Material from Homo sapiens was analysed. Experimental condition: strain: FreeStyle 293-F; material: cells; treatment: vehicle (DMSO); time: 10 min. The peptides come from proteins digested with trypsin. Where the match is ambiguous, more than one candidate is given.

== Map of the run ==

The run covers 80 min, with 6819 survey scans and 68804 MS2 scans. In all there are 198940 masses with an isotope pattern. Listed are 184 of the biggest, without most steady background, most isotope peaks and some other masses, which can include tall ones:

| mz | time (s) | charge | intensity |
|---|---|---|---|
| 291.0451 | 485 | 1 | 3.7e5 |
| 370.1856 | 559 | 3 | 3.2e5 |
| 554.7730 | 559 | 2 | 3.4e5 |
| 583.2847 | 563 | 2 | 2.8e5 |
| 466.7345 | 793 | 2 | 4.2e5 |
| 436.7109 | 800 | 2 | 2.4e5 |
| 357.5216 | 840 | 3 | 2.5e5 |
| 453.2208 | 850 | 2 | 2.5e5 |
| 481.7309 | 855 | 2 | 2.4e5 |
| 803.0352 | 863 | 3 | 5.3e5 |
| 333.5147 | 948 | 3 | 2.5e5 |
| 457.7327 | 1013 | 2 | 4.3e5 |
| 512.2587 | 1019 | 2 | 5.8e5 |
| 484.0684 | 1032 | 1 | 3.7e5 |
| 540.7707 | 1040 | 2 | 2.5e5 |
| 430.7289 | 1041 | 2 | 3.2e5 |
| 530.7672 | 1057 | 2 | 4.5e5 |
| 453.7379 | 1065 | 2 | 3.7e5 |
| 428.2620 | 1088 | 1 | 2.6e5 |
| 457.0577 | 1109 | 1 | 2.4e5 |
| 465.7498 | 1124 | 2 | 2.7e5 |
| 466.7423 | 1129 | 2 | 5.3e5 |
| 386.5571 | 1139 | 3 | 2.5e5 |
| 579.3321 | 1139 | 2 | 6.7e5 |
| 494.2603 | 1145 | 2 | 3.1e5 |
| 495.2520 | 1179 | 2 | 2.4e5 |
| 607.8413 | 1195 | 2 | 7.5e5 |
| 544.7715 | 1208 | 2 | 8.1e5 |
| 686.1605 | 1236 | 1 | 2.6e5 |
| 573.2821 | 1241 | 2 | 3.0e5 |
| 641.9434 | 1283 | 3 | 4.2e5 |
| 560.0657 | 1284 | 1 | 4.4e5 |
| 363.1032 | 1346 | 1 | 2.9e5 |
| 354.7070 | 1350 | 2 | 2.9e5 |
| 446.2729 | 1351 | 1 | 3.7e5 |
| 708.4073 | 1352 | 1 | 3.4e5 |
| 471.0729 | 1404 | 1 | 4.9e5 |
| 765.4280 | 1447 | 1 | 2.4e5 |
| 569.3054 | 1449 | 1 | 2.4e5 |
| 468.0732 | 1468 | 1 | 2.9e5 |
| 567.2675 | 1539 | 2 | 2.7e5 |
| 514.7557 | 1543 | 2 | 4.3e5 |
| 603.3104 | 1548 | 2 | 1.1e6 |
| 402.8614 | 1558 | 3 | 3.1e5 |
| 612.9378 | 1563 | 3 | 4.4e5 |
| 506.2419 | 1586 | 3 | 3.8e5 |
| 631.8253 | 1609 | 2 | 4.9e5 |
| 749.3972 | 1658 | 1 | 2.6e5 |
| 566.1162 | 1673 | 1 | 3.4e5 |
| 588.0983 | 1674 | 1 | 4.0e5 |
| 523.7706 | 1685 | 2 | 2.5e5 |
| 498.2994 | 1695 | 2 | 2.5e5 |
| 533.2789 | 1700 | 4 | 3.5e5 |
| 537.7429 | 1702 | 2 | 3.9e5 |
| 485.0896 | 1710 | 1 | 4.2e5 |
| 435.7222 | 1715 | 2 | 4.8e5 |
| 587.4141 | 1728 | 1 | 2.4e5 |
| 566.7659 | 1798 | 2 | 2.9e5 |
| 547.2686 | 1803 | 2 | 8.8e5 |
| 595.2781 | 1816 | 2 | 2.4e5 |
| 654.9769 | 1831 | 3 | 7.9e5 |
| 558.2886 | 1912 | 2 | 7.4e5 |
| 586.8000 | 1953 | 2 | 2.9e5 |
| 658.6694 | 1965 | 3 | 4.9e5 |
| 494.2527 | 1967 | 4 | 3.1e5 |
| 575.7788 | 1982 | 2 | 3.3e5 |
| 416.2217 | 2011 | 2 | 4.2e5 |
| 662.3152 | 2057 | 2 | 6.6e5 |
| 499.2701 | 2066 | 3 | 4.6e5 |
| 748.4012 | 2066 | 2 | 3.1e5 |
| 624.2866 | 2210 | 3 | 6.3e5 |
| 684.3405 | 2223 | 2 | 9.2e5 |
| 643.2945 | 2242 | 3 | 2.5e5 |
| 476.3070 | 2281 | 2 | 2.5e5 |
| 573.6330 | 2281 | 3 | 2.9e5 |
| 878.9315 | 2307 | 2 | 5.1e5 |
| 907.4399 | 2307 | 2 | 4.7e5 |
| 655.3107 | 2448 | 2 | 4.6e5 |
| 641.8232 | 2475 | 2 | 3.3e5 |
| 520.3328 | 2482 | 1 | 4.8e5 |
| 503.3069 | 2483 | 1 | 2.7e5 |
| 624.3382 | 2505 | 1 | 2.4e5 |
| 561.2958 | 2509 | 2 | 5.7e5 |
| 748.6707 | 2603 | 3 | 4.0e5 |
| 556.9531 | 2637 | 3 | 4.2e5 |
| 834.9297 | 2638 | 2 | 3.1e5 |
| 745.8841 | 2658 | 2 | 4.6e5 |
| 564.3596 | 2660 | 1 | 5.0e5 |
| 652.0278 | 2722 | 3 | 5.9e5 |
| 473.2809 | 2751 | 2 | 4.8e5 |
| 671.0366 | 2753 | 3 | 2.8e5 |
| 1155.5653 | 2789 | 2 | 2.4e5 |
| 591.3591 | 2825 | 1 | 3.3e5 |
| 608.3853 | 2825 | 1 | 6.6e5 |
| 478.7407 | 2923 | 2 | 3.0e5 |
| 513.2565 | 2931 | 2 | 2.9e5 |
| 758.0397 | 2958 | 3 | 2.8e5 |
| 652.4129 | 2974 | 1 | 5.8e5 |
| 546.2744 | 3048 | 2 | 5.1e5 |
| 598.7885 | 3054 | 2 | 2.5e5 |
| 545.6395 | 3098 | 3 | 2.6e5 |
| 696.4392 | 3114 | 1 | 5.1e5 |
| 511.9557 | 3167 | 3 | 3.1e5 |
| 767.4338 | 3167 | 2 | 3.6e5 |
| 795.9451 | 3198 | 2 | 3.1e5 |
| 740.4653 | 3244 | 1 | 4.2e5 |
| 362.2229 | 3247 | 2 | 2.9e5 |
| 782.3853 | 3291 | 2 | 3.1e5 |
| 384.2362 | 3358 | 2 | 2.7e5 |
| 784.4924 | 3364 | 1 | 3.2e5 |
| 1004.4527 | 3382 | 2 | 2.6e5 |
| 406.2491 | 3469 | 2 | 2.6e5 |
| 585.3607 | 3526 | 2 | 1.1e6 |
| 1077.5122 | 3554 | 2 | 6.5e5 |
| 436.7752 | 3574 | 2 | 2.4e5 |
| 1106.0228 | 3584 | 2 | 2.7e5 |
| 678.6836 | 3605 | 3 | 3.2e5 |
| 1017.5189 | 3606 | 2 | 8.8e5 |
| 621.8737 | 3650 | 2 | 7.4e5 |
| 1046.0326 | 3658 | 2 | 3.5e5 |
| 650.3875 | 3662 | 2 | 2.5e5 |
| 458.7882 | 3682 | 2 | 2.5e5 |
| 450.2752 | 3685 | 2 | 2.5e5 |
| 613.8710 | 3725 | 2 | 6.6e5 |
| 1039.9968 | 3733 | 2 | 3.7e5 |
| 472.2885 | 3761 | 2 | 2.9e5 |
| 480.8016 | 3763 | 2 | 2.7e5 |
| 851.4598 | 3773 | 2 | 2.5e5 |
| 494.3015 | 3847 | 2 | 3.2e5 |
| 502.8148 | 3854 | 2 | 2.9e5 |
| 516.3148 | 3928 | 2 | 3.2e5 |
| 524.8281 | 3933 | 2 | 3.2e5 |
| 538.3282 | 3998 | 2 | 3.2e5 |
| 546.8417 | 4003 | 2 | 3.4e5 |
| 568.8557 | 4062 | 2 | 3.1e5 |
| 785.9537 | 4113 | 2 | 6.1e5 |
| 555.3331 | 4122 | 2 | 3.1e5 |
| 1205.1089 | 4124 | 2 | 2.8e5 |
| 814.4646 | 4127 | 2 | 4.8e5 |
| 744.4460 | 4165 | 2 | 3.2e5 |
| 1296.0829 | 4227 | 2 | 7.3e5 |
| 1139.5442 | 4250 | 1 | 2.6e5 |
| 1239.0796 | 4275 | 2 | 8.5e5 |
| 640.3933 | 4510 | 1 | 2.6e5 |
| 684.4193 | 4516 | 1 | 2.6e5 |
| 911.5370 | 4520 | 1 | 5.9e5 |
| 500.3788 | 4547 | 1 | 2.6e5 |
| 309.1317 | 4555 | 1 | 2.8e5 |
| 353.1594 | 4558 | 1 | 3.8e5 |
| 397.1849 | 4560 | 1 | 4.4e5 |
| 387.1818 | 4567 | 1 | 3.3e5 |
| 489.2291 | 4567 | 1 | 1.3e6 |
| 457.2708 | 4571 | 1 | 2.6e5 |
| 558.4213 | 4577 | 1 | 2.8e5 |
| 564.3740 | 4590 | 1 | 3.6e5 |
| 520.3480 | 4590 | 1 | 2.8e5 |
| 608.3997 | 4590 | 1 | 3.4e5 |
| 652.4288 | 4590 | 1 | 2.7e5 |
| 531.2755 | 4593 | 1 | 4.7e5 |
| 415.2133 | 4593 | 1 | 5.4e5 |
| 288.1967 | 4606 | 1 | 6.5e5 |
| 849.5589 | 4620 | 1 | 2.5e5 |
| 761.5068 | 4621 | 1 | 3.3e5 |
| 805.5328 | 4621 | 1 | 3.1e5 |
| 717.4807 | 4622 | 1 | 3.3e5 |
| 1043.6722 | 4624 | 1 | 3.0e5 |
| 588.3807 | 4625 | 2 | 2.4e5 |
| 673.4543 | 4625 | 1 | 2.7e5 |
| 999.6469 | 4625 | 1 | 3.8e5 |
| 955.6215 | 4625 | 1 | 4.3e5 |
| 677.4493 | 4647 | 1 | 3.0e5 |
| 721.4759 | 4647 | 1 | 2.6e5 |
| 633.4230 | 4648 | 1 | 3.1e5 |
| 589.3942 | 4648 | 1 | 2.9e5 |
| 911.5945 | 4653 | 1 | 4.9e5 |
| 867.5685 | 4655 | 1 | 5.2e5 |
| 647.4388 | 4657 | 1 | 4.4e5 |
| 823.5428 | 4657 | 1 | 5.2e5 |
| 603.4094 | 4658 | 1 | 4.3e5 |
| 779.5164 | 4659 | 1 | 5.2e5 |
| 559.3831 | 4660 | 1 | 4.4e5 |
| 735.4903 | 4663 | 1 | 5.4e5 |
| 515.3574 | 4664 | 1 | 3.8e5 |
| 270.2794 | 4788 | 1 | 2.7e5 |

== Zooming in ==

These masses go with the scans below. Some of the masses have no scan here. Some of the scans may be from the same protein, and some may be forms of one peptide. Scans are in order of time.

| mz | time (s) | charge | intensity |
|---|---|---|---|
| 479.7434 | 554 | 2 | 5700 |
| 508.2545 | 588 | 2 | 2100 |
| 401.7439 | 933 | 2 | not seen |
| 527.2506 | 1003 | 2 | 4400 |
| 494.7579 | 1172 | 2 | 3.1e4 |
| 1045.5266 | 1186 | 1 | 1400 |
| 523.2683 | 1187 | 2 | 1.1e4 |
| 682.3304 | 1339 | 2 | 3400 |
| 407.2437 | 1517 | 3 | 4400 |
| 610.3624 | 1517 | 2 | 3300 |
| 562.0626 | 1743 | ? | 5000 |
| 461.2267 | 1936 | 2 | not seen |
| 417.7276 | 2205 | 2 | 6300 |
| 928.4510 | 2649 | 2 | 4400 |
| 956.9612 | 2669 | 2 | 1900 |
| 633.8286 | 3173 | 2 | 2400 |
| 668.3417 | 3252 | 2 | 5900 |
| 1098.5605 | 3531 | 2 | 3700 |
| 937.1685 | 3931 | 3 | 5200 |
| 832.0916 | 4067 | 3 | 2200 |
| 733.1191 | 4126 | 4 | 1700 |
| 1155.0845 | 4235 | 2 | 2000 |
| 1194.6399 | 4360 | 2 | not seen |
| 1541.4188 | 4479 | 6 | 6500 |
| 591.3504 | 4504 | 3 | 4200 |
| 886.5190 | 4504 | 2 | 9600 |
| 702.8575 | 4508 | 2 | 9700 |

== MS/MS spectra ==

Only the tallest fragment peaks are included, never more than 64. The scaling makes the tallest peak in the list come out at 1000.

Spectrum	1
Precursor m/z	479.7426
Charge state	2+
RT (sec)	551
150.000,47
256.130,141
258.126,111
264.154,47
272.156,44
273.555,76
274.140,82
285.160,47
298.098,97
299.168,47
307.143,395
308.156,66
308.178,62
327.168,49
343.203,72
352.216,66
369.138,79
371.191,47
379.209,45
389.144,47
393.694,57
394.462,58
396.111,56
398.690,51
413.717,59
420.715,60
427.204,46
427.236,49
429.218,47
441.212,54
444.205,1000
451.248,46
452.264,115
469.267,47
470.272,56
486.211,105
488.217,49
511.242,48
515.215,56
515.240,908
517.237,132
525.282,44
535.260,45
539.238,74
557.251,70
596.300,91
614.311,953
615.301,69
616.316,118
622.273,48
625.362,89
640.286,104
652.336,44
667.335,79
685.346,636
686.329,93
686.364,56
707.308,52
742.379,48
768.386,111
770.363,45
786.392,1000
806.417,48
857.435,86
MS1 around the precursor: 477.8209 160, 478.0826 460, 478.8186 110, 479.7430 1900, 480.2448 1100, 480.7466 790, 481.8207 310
Peptide candidates:
* TATAVAHC(cam)K: near certain
Source protein: Small ribosomal subunit protein uS9 (RPS16, P62249)
Matched peaks: y7 = 786.39; y3 = 444.21; y5 = 614.31; y4 = 515.24; y6 = 685.35; y2 = 307.14; b3-18 = 256.13; y7-18 = 768.39; y4^2 = 258.13; internal HC(cam) = 298.10; y8 = 857.44; b3 = 274.14; y7^2 = 393.69; b4-18 = 327.17; y8^2 = 429.22; internal AVAH = 379.21; b7 = 652.34

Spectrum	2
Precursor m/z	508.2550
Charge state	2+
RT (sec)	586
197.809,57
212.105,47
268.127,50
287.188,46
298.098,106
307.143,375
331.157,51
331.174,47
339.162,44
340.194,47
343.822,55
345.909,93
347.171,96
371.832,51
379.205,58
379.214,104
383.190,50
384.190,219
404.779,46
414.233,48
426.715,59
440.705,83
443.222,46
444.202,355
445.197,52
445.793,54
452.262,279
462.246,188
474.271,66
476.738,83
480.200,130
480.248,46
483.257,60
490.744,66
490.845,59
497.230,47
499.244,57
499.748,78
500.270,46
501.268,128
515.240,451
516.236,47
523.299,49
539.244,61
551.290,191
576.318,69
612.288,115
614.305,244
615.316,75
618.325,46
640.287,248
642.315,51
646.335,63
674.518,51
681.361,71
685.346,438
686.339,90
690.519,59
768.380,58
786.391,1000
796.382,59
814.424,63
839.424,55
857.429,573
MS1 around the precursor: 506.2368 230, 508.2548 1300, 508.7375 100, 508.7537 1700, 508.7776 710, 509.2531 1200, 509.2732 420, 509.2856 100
Compared with scan 1, the neutral mass is about 57.02 Da heavier. Recurring here: that scan's y2, y3, y4, y5, y6, y7 and y8. Moved by the same mass: scan 1's b3 to 331.16.
Peptide candidates:
* (cam)-TATAVAHC(cam)K: very likely
Source protein: Small ribosomal subunit protein uS9 (RPS16, P62249)
Matched peaks: y7 = 786.39; y8 = 857.43; y4 = 515.24; y6 = 685.35; y2 = 307.14; y3 = 444.20; y5 = 614.31; b4-18 = 384.19; b5 = 501.27; internal HC(cam) = 298.10; b5-18 = 483.26; y7-18 = 768.38; precursor-18^2 = 499.24; y8-18 = 839.42; b3 = 331.16; b2-18 = 212.11; y4-18 = 497.23

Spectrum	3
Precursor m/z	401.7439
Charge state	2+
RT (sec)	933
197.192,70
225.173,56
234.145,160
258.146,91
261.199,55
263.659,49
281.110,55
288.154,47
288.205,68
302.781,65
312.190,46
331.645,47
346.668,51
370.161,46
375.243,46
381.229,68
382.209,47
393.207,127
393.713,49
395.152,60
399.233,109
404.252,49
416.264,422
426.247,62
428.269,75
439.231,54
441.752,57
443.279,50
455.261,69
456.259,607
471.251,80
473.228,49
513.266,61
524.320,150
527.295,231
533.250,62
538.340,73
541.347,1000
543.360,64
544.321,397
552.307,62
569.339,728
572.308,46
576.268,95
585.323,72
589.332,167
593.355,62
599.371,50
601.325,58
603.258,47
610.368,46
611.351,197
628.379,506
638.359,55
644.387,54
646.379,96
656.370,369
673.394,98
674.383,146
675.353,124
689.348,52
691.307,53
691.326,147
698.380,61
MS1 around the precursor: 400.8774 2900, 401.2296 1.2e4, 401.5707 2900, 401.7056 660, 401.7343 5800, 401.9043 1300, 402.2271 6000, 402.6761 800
Peptide candidates:
* RLEGLSK: very likely
Source protein: Ceramide synthase 6 (CERS6, Q6ZMG9) (or a close relative)
Matched peaks: a5 = 541.35; b5 = 569.34; b4 = 456.26; a6 = 628.38; b6 = 656.37; y2 = 234.15; b3 = 399.23; y6 = 646.38; y5-18^2 = 258.15; b3-18 = 381.23; b5-17 = 552.31; b6-18 = 638.36; b4-17 = 439.23; y4 = 404.25; b3-17 = 382.21

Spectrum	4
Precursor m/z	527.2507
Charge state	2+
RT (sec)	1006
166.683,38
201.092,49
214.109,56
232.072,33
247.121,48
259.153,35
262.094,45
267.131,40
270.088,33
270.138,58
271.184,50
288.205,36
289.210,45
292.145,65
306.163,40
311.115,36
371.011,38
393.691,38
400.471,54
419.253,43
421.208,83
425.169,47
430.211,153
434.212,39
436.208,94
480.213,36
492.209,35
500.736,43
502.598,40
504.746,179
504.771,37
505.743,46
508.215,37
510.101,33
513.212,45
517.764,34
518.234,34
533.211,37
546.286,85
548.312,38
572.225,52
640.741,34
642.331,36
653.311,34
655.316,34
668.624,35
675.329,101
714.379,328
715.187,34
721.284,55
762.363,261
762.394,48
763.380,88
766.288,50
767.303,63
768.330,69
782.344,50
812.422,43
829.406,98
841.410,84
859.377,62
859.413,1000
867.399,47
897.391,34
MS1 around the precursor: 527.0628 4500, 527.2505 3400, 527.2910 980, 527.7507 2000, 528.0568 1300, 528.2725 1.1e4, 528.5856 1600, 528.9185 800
Peptide candidates:
* (cam)-HPSEEELR: toss-up
* H(cam)PSEEELR: toss-up
Source protein: Transmembrane protein 161A (TMEM161A, Q9NX61)
Matched peaks (best match): y7 = 859.41; y6 = 762.36; y7^2 = 430.21; y5 = 675.33; y4 = 546.29; y7-18 = 841.41; y7-18^2 = 421.21; b2 = 292.15; b6 = 766.29; b4 = 508.22; y2 = 288.21

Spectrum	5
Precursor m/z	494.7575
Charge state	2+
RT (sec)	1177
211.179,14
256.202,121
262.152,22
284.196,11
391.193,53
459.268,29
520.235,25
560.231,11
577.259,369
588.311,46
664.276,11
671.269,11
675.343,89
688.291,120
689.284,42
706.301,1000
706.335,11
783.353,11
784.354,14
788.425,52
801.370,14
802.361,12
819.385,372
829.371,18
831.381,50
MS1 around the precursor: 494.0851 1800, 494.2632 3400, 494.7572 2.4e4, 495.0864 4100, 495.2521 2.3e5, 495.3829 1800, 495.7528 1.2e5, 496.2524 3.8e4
Peptide candidates:
* AELSEGQVR: very likely
Source protein: Isoform 3 of Tropomyosin alpha-1 chain (TPM1, P09493-3) (or a close relative)
Matched peaks: y6 = 675.34; y7 = 788.43; y5 = 588.31; y4 = 459.27

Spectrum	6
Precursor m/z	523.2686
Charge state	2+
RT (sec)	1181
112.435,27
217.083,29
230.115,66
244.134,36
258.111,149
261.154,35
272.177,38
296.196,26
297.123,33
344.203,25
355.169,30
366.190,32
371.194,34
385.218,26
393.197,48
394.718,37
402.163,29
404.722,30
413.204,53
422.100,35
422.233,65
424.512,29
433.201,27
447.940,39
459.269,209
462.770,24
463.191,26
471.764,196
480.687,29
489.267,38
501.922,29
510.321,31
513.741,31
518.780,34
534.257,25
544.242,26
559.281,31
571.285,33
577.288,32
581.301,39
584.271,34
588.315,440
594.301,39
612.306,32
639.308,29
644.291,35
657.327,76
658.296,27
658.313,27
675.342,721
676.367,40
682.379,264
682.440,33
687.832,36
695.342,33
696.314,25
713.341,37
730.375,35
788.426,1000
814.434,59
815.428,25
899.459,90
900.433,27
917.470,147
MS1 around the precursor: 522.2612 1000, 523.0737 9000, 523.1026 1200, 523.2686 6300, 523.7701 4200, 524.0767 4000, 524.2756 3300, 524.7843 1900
Compared with scan 5, this peptide measures about 57.02 Da heavier. Recurring here: that scan's y4, y5, y6 and y7.
Peptide candidates:
* (cam)-AELSEGQVR: very likely
Source protein: Isoform 3 of Tropomyosin alpha-1 chain (TPM1, P09493-3) (or a close relative)
Matched peaks: y7 = 788.43; y6 = 675.34; y5 = 588.32; y4 = 459.27; b2 = 258.11; y8 = 917.47; y8-18 = 899.46; y6-18 = 657.33; a2 = 230.12; y7^2 = 394.72; b6 = 644.29; b3 = 371.19; y5-17 = 571.29; internal SE = 217.08; internal SEGQ = 402.16; y6-17 = 658.31; y8-17 = 900.43; y3-17 = 385.22

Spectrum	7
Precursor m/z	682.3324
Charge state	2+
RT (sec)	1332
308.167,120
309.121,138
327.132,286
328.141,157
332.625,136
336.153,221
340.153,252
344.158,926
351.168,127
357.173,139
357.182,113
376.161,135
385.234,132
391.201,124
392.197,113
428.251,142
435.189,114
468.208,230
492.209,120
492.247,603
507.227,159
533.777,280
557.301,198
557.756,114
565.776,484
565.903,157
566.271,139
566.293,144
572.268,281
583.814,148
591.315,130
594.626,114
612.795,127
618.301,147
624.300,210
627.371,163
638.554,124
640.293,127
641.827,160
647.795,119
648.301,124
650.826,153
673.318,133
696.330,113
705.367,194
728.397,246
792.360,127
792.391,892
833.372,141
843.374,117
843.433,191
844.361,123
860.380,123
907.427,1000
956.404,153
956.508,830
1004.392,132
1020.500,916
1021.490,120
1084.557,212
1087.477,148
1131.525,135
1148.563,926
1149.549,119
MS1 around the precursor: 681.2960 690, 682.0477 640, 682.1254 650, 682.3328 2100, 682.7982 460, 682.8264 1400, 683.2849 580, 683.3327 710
Peptide candidates:
* SQQLDSNVTM(ox)PK: near certain
Source protein: Gem-associated protein 2 (GEMIN2, O14893)
Matched peaks: y8 = 907.43; b3 = 344.16; y10 = 1148.56; y9 = 1020.50; y7 = 792.39; y9-64 = 956.51; y4 = 492.25; y10-18^2 = 565.78; b3-17 = 327.13; b5 = 572.27; y7-64 = 728.40; y10-64 = 1084.56; y6 = 705.37; y4-64 = 428.25; y10-17^2 = 566.27; y10-17 = 1131.53; precursor-18^2 = 673.32; y5 = 591.32; y3 = 391.20

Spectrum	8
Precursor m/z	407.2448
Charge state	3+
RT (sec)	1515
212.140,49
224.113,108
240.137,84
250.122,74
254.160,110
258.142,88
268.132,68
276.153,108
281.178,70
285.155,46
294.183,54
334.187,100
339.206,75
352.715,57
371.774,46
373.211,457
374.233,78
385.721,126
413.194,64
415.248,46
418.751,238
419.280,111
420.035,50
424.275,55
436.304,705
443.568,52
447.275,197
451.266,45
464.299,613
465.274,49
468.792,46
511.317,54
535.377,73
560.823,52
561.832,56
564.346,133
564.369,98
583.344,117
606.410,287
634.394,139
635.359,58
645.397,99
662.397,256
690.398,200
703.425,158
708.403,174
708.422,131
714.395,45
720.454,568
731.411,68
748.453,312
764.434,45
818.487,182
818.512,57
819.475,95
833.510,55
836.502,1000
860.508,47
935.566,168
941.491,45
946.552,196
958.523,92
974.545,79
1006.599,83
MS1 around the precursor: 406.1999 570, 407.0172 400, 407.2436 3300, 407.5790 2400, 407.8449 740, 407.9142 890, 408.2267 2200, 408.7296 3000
Peptide candidates:
* VNAVPRPIPEK: near certain
Source protein: Transmembrane 9 superfamily member 3 (TM9SF3, Q9HD45)
Matched peaks: y7 = 836.50; internal PRPI = 464.30; y3 = 373.21; y7^2 = 418.75; y7-18 = 818.49; y8 = 935.57; y5 = 583.34; y2 = 276.15; y7-17 = 819.48; y2-18 = 258.14; y9 = 1006.60; b3-17 = 268.13; y10^2 = 560.82; b8-18^2 = 415.25; b3 = 285.16

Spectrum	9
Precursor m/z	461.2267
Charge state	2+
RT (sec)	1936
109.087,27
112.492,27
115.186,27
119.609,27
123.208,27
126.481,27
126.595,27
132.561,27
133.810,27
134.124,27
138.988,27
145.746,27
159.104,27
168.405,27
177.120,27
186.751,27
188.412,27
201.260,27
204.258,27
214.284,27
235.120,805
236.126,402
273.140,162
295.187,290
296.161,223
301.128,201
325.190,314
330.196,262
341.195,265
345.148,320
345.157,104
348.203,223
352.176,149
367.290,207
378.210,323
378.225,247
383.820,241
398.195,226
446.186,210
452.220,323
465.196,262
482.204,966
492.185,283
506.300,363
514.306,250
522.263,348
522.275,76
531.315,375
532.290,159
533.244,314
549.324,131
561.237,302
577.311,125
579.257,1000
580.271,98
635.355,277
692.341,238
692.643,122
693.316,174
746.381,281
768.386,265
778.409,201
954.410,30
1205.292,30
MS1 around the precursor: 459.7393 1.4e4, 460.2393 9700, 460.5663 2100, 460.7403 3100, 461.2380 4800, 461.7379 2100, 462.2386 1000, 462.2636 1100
Peptide candidates:
* QTIPHYY: very likely
Source protein: Dihydrolipoyllysine-residue acetyltransferase component of pyruvate dehydrogenase complex, mitochondrial (DLAT, P10515)
Matched peaks: y4 = 579.26; y3 = 482.20; precursor-18^2 = 452.22; y2 = 345.15; b3-18 = 325.19; y5 = 692.34; internal IPH = 348.20; b5 = 577.31

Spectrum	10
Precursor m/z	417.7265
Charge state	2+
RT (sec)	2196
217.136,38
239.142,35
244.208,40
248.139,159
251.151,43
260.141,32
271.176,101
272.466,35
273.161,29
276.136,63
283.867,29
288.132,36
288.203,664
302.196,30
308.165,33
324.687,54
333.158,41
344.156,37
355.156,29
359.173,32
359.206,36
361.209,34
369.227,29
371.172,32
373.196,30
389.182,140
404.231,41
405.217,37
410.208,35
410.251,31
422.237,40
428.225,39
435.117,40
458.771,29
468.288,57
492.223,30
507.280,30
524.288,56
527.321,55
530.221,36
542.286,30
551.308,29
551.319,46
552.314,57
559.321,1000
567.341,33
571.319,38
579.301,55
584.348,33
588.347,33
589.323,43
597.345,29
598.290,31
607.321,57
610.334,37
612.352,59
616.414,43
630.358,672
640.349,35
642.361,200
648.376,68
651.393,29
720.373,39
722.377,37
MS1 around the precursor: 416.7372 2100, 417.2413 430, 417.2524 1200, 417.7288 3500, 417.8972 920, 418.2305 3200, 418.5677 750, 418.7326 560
Peptide candidates:
* (cam)-FAGVDIR: likely
Source protein: Small ribosomal subunit protein uS9 (RPS16, P62249), if the peptide is right
Matched peaks: y5 = 559.32; y6 = 630.36; y2 = 288.20; a2 = 248.14; y2-17 = 271.18; b2 = 276.14; y6-18 = 612.35; b3 = 333.16; y5-17 = 542.29

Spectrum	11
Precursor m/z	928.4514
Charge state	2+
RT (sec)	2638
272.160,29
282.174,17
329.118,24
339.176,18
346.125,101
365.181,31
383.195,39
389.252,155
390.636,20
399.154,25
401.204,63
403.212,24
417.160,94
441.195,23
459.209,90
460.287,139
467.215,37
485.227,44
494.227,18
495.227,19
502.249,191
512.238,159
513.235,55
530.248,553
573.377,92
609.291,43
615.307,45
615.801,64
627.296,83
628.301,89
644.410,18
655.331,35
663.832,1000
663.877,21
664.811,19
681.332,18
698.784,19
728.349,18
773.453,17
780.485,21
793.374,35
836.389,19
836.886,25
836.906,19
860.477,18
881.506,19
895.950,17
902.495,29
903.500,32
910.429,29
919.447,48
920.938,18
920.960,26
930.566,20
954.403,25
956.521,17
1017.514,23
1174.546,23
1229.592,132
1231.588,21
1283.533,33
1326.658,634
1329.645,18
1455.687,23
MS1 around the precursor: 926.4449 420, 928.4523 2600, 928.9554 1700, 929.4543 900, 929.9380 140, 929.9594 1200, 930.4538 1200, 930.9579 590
Peptide candidates:
* LASEEPPDDEEALATIR: near certain
Source protein: Ataxin-10 (ATXN10, Q9UBB4)
Matched peaks: y12^2 = 663.83; y12 = 1326.66; b5 = 530.25; a5 = 502.25; b5-18 = 512.24; y3 = 389.25; y4 = 460.29; y11 = 1229.59; internal SEE = 346.13; internal ASEE = 417.16; y5 = 573.38; b6 = 627.30; b4 = 401.20; precursor-18^2 = 919.45; y11^2 = 615.31; b6-18 = 609.29; b4-18 = 383.20; b12 = 1283.53; y8+i = 903.50; y8 = 902.50; b3 = 272.16; b9 = 954.40; y15^2+i = 836.89; y9 = 1017.51; y13 = 1455.69; y15^2 = 836.39; y13^2 = 728.35; y6 = 644.41; y7 = 773.45

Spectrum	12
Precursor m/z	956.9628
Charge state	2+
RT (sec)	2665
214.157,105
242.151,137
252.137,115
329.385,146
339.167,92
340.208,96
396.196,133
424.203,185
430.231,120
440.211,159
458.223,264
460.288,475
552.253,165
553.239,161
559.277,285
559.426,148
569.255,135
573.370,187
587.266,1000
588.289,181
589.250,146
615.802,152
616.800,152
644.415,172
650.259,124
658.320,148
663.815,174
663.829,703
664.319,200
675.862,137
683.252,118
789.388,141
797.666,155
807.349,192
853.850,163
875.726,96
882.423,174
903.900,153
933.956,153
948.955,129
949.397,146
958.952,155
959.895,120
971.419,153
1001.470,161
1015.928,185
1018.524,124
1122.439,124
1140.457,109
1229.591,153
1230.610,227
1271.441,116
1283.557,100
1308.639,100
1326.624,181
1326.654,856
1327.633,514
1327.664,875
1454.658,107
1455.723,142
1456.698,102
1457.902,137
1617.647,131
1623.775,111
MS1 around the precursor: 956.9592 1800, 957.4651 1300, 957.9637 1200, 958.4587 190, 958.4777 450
Compared with scan 11, the neutral mass is about 57.02 Da heavier. Recurring here: that scan's y4, y5, y6, y11, y12 and y12^2. Shifted by that mass: scan 11's b4 to 458.22, b5 to 587.27.
Peptide candidates:
* (cam)-LASEEPPDDEEALATIR: toss-up
Source protein: Ataxin-10 (ATXN10, Q9UBB4), if the peptide is right
Matched peaks: b5 = 587.27; y12+i = 1327.66; y12 = 1326.65; y12^2 = 663.83; y4 = 460.29; b4 = 458.22; y5 = 573.37; y6 = 644.42; b4-18 = 440.21; y11 = 1229.59; b2 = 242.15; b5-18 = 569.26; b10-18 = 1122.44; a4 = 430.23; internal PPDDEE = 683.25; b10 = 1140.46; a2 = 214.16; y12-18 = 1308.64

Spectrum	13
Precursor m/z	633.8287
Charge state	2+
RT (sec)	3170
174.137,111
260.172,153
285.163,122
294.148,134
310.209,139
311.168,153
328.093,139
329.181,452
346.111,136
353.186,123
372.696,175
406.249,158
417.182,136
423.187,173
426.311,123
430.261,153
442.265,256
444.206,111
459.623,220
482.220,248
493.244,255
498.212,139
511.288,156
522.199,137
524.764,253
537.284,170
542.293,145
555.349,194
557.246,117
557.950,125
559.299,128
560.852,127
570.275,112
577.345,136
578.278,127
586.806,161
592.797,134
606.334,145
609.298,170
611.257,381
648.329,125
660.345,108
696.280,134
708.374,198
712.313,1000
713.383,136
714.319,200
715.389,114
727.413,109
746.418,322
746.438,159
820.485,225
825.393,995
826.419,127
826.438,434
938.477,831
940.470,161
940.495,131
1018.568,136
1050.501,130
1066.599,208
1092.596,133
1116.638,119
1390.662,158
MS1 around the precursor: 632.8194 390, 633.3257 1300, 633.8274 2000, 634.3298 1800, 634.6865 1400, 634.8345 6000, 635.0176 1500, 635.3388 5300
Peptide candidates:
* SLQLITEC(cam)FR: near certain
Source protein: Ataxin-10 (ATXN10, Q9UBB4)
Matched peaks: y5 = 712.31; y6 = 825.39; y7 = 938.48; b3 = 329.18; y4 = 611.26; b4 = 442.27; y8-18^2 = 524.76; y3 = 482.22; b5 = 555.35; b3-18 = 311.17

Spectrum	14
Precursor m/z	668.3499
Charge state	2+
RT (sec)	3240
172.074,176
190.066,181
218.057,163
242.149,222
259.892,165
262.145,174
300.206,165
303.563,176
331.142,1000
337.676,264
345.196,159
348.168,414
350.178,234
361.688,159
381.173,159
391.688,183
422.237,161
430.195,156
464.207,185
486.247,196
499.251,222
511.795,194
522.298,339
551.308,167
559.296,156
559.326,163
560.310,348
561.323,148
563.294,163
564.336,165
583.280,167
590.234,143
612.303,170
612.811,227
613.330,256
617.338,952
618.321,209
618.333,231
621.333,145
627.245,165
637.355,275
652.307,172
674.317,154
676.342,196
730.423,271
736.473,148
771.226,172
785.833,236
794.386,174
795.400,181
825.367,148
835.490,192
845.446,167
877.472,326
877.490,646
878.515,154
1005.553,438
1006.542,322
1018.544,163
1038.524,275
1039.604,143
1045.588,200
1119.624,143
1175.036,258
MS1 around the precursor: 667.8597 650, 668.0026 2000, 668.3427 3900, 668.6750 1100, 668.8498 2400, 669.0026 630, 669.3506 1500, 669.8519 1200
Peptide candidates:
* C(cam)GLQFLGNIASR: near certain
Source protein: Ataxin-10 (ATXN10, Q9UBB4)
Matched peaks: b3 = 331.14; y6 = 617.34; y8 = 877.49; y9 = 1005.55; y5 = 560.31; y7 = 730.42; a2 = 190.07; y10-17^2 = 551.31; b2 = 218.06

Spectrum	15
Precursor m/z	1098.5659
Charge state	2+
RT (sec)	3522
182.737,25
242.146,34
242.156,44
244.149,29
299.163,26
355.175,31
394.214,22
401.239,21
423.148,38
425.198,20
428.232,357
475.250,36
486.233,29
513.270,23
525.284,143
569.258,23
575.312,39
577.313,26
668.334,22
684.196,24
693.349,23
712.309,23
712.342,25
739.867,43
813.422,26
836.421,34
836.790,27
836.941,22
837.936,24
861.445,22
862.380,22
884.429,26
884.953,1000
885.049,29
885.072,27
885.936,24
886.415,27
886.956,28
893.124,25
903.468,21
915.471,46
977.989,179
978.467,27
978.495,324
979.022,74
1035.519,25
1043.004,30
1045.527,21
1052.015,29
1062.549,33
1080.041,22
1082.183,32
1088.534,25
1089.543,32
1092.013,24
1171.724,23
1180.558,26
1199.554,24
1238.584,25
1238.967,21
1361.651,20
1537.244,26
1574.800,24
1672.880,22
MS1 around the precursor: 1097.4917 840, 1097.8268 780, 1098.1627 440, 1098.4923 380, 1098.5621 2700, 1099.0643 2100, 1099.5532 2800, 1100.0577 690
Peptide candidates:
* (cam)-IAWPPPTELGSSGSALEEGIK: toss-up
Source protein: LIM domain and actin-binding protein 1 (LIMA1, Q9UHB6), if the peptide is right
Matched peaks: y18^2 = 884.95; b3 = 428.23; y19^2+i = 978.50; y19^2 = 977.99; b4 = 525.28; y5 = 575.31; b2 = 242.15; y17^2 = 836.42; b9 = 1062.55; precursor-18^2 = 1089.54; internal AWP = 355.18; y16 = 1574.80; y9 = 903.47

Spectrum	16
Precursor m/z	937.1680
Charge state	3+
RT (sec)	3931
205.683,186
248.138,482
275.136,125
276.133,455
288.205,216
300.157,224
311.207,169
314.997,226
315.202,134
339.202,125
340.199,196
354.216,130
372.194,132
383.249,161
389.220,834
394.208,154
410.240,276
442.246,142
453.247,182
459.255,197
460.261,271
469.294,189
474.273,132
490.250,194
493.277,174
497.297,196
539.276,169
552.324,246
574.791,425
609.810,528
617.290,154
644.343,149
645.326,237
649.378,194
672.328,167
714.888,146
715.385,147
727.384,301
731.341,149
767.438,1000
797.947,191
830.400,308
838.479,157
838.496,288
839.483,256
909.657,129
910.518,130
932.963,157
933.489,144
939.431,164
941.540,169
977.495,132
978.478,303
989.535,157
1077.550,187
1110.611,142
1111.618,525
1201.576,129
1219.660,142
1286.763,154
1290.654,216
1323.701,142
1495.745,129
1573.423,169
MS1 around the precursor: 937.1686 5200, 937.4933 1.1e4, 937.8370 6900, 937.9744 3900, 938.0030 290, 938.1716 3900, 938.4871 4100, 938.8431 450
Peptide candidates:
* (cam)-AFLADPSAFVAAAPVAAATTAAPAAAAAPAK: toss-up
Source protein: Large ribosomal subunit protein uL10 (RPLP0, P05388), if the peptide is right
Matched peaks: y9 = 767.44; b3 = 389.22; y13 = 1111.62; a2 = 248.14; b2 = 276.13; b8 = 830.40; internal PVAAA = 410.24; b4 = 460.26; internal LAD = 300.16; internal PAAAAA = 453.25; b6 = 672.33; y10 = 838.48; a6 = 644.34; b4-18 = 442.25; y3 = 315.20; internal AAPV = 339.20

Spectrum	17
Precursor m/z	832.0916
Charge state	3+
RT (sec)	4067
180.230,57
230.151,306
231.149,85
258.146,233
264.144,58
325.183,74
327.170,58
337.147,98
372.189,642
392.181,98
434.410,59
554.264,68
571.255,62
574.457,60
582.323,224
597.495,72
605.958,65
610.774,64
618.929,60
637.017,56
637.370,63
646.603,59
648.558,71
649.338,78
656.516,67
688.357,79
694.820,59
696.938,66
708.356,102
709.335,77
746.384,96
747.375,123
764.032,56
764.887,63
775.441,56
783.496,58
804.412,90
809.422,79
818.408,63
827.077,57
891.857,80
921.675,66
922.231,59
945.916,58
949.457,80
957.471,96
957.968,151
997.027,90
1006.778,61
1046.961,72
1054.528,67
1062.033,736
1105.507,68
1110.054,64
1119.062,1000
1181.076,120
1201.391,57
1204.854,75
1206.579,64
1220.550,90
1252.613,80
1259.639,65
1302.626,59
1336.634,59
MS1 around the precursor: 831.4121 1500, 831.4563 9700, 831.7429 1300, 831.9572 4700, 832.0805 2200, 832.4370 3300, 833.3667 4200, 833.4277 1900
Peptide candidates:
* (cam)-SINPLGGFVHYGEVTNDFVMLK: long shot
Source protein: Large ribosomal subunit protein uL3 (RPL3, P39023), if the peptide is right
Matched peaks: y20^2 = 1119.06; y19^2 = 1062.03; b3 = 372.19; a2 = 230.15; b2 = 258.15; b5 = 582.32; y12^2 = 708.36; y11 = 1252.61; y20-18^2 = 1110.05; y5 = 637.37

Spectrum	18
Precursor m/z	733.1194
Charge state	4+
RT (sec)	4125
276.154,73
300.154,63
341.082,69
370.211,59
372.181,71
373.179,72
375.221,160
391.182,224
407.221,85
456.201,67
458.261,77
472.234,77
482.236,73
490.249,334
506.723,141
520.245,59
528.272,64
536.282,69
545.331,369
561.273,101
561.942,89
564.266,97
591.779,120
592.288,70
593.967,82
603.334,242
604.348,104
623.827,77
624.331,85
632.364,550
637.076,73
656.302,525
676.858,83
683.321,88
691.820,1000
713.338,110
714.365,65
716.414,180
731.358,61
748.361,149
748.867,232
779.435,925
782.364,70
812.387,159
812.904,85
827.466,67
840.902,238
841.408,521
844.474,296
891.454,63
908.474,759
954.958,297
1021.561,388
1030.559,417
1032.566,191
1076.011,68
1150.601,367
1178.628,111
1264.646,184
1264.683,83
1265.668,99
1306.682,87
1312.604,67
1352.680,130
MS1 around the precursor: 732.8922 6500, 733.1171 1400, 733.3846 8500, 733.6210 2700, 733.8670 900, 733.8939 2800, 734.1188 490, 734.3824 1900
Peptide candidates:
* SISH(cam)YHETLGEALQGVELEFSGLDIK: long shot
* (cam)-SISHYHETLGEALQGVELEFSGLDIK: long shot
* SISHYH(cam)ETLGEALQGVELEFSGLDIK: long shot
Source protein: Transmembrane 9 superfamily member 3 (TM9SF3, Q9HD45), if the peptide is right
Matched peaks (best match): b12^2 = 691.82; y7 = 779.44; y8 = 908.47; y6 = 632.36; b11^2 = 656.30; y9 = 1021.56; y5 = 545.33; y10 = 1150.60; b17^2 = 954.96; b15^2 = 840.90; b13^2+i = 748.87; y3 = 375.22; b14^2 = 812.39; b13^2 = 748.36; b8^2 = 506.72; b10^2 = 591.78; y12 = 1306.68; b16^3 = 593.97; b4 = 482.24; b6 = 782.36; b19^2 = 1076.01; b7^2 = 456.20; internal LGE = 300.15; y8-17 = 891.45; internal ALQG = 370.21

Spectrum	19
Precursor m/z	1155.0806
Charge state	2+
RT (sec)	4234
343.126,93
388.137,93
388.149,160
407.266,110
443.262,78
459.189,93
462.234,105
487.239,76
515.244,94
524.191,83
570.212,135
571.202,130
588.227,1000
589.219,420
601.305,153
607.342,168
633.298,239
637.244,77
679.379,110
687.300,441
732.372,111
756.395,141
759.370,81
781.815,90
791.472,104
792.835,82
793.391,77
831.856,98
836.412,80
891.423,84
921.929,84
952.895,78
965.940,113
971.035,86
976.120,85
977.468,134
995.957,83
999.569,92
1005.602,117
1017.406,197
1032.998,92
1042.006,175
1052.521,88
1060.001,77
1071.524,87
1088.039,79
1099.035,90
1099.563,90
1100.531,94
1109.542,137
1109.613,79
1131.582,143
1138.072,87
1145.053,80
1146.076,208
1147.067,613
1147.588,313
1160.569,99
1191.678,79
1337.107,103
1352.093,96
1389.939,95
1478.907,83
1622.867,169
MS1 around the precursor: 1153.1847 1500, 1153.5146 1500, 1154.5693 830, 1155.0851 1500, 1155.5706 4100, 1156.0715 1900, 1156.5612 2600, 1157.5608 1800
Peptide candidates:
* (cam)-SQDAEVGDGTTSVTLLAAEFLK: toss-up
Source protein: T-complex protein 1 subunit eta (CCT7, Q99832), if the peptide is right
Matched peaks: b5 = 588.23; b6 = 687.30; precursor-18^2 = 1146.08; b10 = 1017.41; y16 = 1622.87; y5 = 607.34; b3 = 388.15; b5-18 = 570.21; b5-17 = 571.20; y9 = 1005.60; y3 = 407.27; y7 = 791.47; b4 = 459.19; y11 = 1191.68

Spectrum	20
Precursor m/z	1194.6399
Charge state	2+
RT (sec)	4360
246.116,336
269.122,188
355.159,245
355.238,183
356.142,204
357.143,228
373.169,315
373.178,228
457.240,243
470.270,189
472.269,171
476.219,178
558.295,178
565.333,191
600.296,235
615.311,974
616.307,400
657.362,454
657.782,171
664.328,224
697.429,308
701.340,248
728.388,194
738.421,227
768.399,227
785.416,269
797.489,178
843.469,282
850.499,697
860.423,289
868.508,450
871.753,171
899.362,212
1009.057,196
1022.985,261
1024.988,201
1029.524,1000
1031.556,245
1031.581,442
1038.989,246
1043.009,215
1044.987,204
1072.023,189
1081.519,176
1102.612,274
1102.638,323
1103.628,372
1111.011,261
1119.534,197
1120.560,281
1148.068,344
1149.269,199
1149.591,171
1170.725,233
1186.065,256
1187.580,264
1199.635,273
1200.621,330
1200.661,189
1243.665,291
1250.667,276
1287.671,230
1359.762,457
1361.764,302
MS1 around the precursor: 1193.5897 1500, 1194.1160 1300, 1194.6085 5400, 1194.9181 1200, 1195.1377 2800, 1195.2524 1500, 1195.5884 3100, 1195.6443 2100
Peptide candidates:
* QIVEILTAYASAVGIGTTQVQPE: very likely
Source protein: MICOS complex subunit MIC60 (IMMT, Q16891)
Matched peaks: y10 = 1029.52; b8-18 = 850.50; b13 = 1359.76; b8 = 868.51; b9 = 1031.58; y3 = 373.17; b12-17 = 1243.67; b10 = 1102.61; y12 = 1199.64; y6 = 701.34; y3-18 = 355.16; internal TQVQ = 457.24; y5 = 600.30; y3-17 = 356.14; b5-18 = 565.33; b4 = 470.27; b7 = 797.49

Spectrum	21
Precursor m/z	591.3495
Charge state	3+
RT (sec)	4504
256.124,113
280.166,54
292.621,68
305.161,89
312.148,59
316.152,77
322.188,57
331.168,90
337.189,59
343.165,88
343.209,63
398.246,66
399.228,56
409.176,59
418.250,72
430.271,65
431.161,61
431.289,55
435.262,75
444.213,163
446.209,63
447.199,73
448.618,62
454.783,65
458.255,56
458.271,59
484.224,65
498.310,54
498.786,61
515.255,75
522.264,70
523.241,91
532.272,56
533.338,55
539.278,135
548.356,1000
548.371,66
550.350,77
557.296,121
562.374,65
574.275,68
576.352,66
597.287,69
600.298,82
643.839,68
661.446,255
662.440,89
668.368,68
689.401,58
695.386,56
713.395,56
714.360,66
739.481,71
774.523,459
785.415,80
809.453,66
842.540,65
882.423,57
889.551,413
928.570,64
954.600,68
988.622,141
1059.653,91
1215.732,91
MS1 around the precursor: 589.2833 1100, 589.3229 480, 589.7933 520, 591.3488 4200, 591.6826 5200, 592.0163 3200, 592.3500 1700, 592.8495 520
Peptide candidates:
* NLDTIGVAVDLILLFR: near certain
Source protein: Ataxin-10 (ATXN10, Q9UBB4)
Matched peaks: y4 = 548.36; y6 = 774.52; y7 = 889.55; y5 = 661.45; b4 = 444.21; y8 = 988.62; b5-18 = 539.28; b5 = 557.30; y9 = 1059.65; y11 = 1215.73; y2-17 = 305.16; b3 = 343.17; y3-17 = 418.25; b6-17 = 597.29; y2 = 322.19; b7 = 713.40; b7-18 = 695.39

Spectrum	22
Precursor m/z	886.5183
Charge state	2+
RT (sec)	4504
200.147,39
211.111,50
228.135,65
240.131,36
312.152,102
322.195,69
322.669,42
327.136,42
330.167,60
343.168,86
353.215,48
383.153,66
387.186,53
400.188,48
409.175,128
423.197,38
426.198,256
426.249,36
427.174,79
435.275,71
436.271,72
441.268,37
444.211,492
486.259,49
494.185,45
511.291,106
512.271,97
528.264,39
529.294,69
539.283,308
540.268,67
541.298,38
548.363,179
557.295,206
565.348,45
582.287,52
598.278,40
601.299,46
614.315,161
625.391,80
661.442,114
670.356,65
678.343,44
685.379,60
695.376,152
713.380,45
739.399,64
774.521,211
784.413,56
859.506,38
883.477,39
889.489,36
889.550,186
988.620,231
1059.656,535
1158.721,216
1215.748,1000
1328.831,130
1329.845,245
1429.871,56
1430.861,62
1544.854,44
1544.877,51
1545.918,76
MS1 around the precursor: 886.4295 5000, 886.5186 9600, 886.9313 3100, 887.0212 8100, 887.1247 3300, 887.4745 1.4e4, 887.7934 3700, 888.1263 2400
Same neutral mass as scan 21, in a different charge state and at about the same time. The peaks in common include scan 21's b7, y4, y5, y6, y7, y8, y9 and y11.
Peptide candidates:
* NLDTIGVAVDLILLFR: near certain
Source protein: Ataxin-10 (ATXN10, Q9UBB4)
Matched peaks: y11 = 1215.75; y9 = 1059.66; b4 = 444.21; b5-18 = 539.28; b4-18 = 426.20; y8 = 988.62; y10 = 1158.72; y6 = 774.52; b5 = 557.30; y7 = 889.55; y4 = 548.36; b6 = 614.32; b7-18 = 695.38; y12 = 1328.83; y5 = 661.44; b3 = 343.17; b4-17 = 427.17; y3 = 435.28; b5-17 = 540.27; b2 = 228.14; internal LDT = 330.17; y13 = 1429.87; b8 = 784.41; internal DTIG = 387.19; y14 = 1544.88; b2-17 = 211.11; b7 = 713.38; b9 = 883.48; internal VDLI = 441.27

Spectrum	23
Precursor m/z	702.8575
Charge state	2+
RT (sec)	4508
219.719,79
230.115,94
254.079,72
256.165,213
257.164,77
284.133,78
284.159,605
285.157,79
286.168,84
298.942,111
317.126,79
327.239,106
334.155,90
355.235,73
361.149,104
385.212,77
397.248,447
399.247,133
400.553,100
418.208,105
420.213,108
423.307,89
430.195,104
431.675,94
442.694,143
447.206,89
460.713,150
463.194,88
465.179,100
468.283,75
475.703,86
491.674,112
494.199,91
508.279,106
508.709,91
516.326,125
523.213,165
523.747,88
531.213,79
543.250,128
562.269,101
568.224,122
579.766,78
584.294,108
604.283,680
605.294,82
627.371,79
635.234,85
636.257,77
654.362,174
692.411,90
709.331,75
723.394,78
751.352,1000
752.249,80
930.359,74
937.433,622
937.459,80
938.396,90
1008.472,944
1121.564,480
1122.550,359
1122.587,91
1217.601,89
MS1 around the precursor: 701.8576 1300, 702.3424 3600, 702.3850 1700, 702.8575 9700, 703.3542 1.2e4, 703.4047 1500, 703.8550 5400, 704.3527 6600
Peptide candidates:
* (ac)-AGILAWFWNER: near certain
Source protein: Ceramide synthase 6 (CERS6, Q6ZMG9)
Matched peaks: y5 = 751.35; y7 = 1008.47; y4 = 604.28; y6 = 937.43; b3 = 284.16; y8 = 1121.56; b4 = 397.25; a3 = 256.17; b6 = 654.36; y6-17^2 = 460.71; y3 = 418.21; internal WF = 334.16; y9-17 = 1217.60; b5 = 468.28; internal GILA = 355.24

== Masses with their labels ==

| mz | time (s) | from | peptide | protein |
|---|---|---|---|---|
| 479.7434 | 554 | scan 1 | TATAVAHC(cam)K | RPS16 |
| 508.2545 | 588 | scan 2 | (cam)-TATAVAHC(cam)K | RPS16 |
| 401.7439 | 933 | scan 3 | RLEGLSK | CERS6 (or a close relative) |
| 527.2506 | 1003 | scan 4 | (cam)-HPSEEELR (site uncertain) | TMEM161A |
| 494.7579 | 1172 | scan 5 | AELSEGQVR | TPM1 (or a close relative) |
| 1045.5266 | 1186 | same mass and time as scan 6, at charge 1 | (cam)-AELSEGQVR | TPM1 (or a close relative) |
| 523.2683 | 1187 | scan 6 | (cam)-AELSEGQVR | TPM1 (or a close relative) |
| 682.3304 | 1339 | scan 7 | SQQLDSNVTM(ox)PK | GEMIN2 |
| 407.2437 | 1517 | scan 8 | VNAVPRPIPEK | TM9SF3 |
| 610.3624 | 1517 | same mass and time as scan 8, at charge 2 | VNAVPRPIPEK | TM9SF3 |
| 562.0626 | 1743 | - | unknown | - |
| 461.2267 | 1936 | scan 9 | QTIPHYY | DLAT |
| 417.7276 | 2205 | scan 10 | (cam)-FAGVDIR (uncertain) | RPS16, if the peptide is right |
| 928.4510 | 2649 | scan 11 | LASEEPPDDEEALATIR | ATXN10 |
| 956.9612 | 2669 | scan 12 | (cam)-LASEEPPDDEEALATIR (uncertain) | ATXN10, if the peptide is right |
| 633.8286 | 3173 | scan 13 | SLQLITEC(cam)FR | ATXN10 |
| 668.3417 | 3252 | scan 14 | C(cam)GLQFLGNIASR | ATXN10 |
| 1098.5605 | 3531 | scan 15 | (cam)-IAWPPPTELGSSGSALEEGIK (only a guess) | LIMA1, if the peptide is right |
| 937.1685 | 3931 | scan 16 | (cam)-AFLADPSAFVAAAPVAAATTAAPAAAAAPAK (only a guess) | RPLP0, if the peptide is right |
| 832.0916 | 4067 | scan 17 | (cam)-SINPLGGFVHYGEVTNDFVMLK (only a guess) | RPL3, if the peptide is right |
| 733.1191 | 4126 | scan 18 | SISH(cam)YHETLGEALQGVELEFSGLDIK (only a guess) | TM9SF3, if the peptide is right |
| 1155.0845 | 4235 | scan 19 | (cam)-SQDAEVGDGTTSVTLLAAEFLK (only a guess) | CCT7, if the peptide is right |
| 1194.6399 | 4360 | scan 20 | QIVEILTAYASAVGIGTTQVQPE | IMMT |
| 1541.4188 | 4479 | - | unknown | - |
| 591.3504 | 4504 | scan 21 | NLDTIGVAVDLILLFR | ATXN10 |
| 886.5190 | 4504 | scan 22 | NLDTIGVAVDLILLFR | ATXN10 |
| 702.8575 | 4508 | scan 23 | (ac)-AGILAWFWNER | CERS6 |

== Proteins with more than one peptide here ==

- Scans 3 and 23: 2 peptides of Ceramide synthase 6 (CERS6, Q6ZMG9). These scans cover residues 2-12 and 98-104 of its 384 residues. 1 of the peptides could also come from a close relative.
- Scans 11, 13, 14, 21 and 22: 4 peptides of Ataxin-10 (ATXN10, Q9UBB4). These scans cover residues 77-86, 104-119, 134-145 and 289-305 of its 475 residues. Scan 12 may belong here too.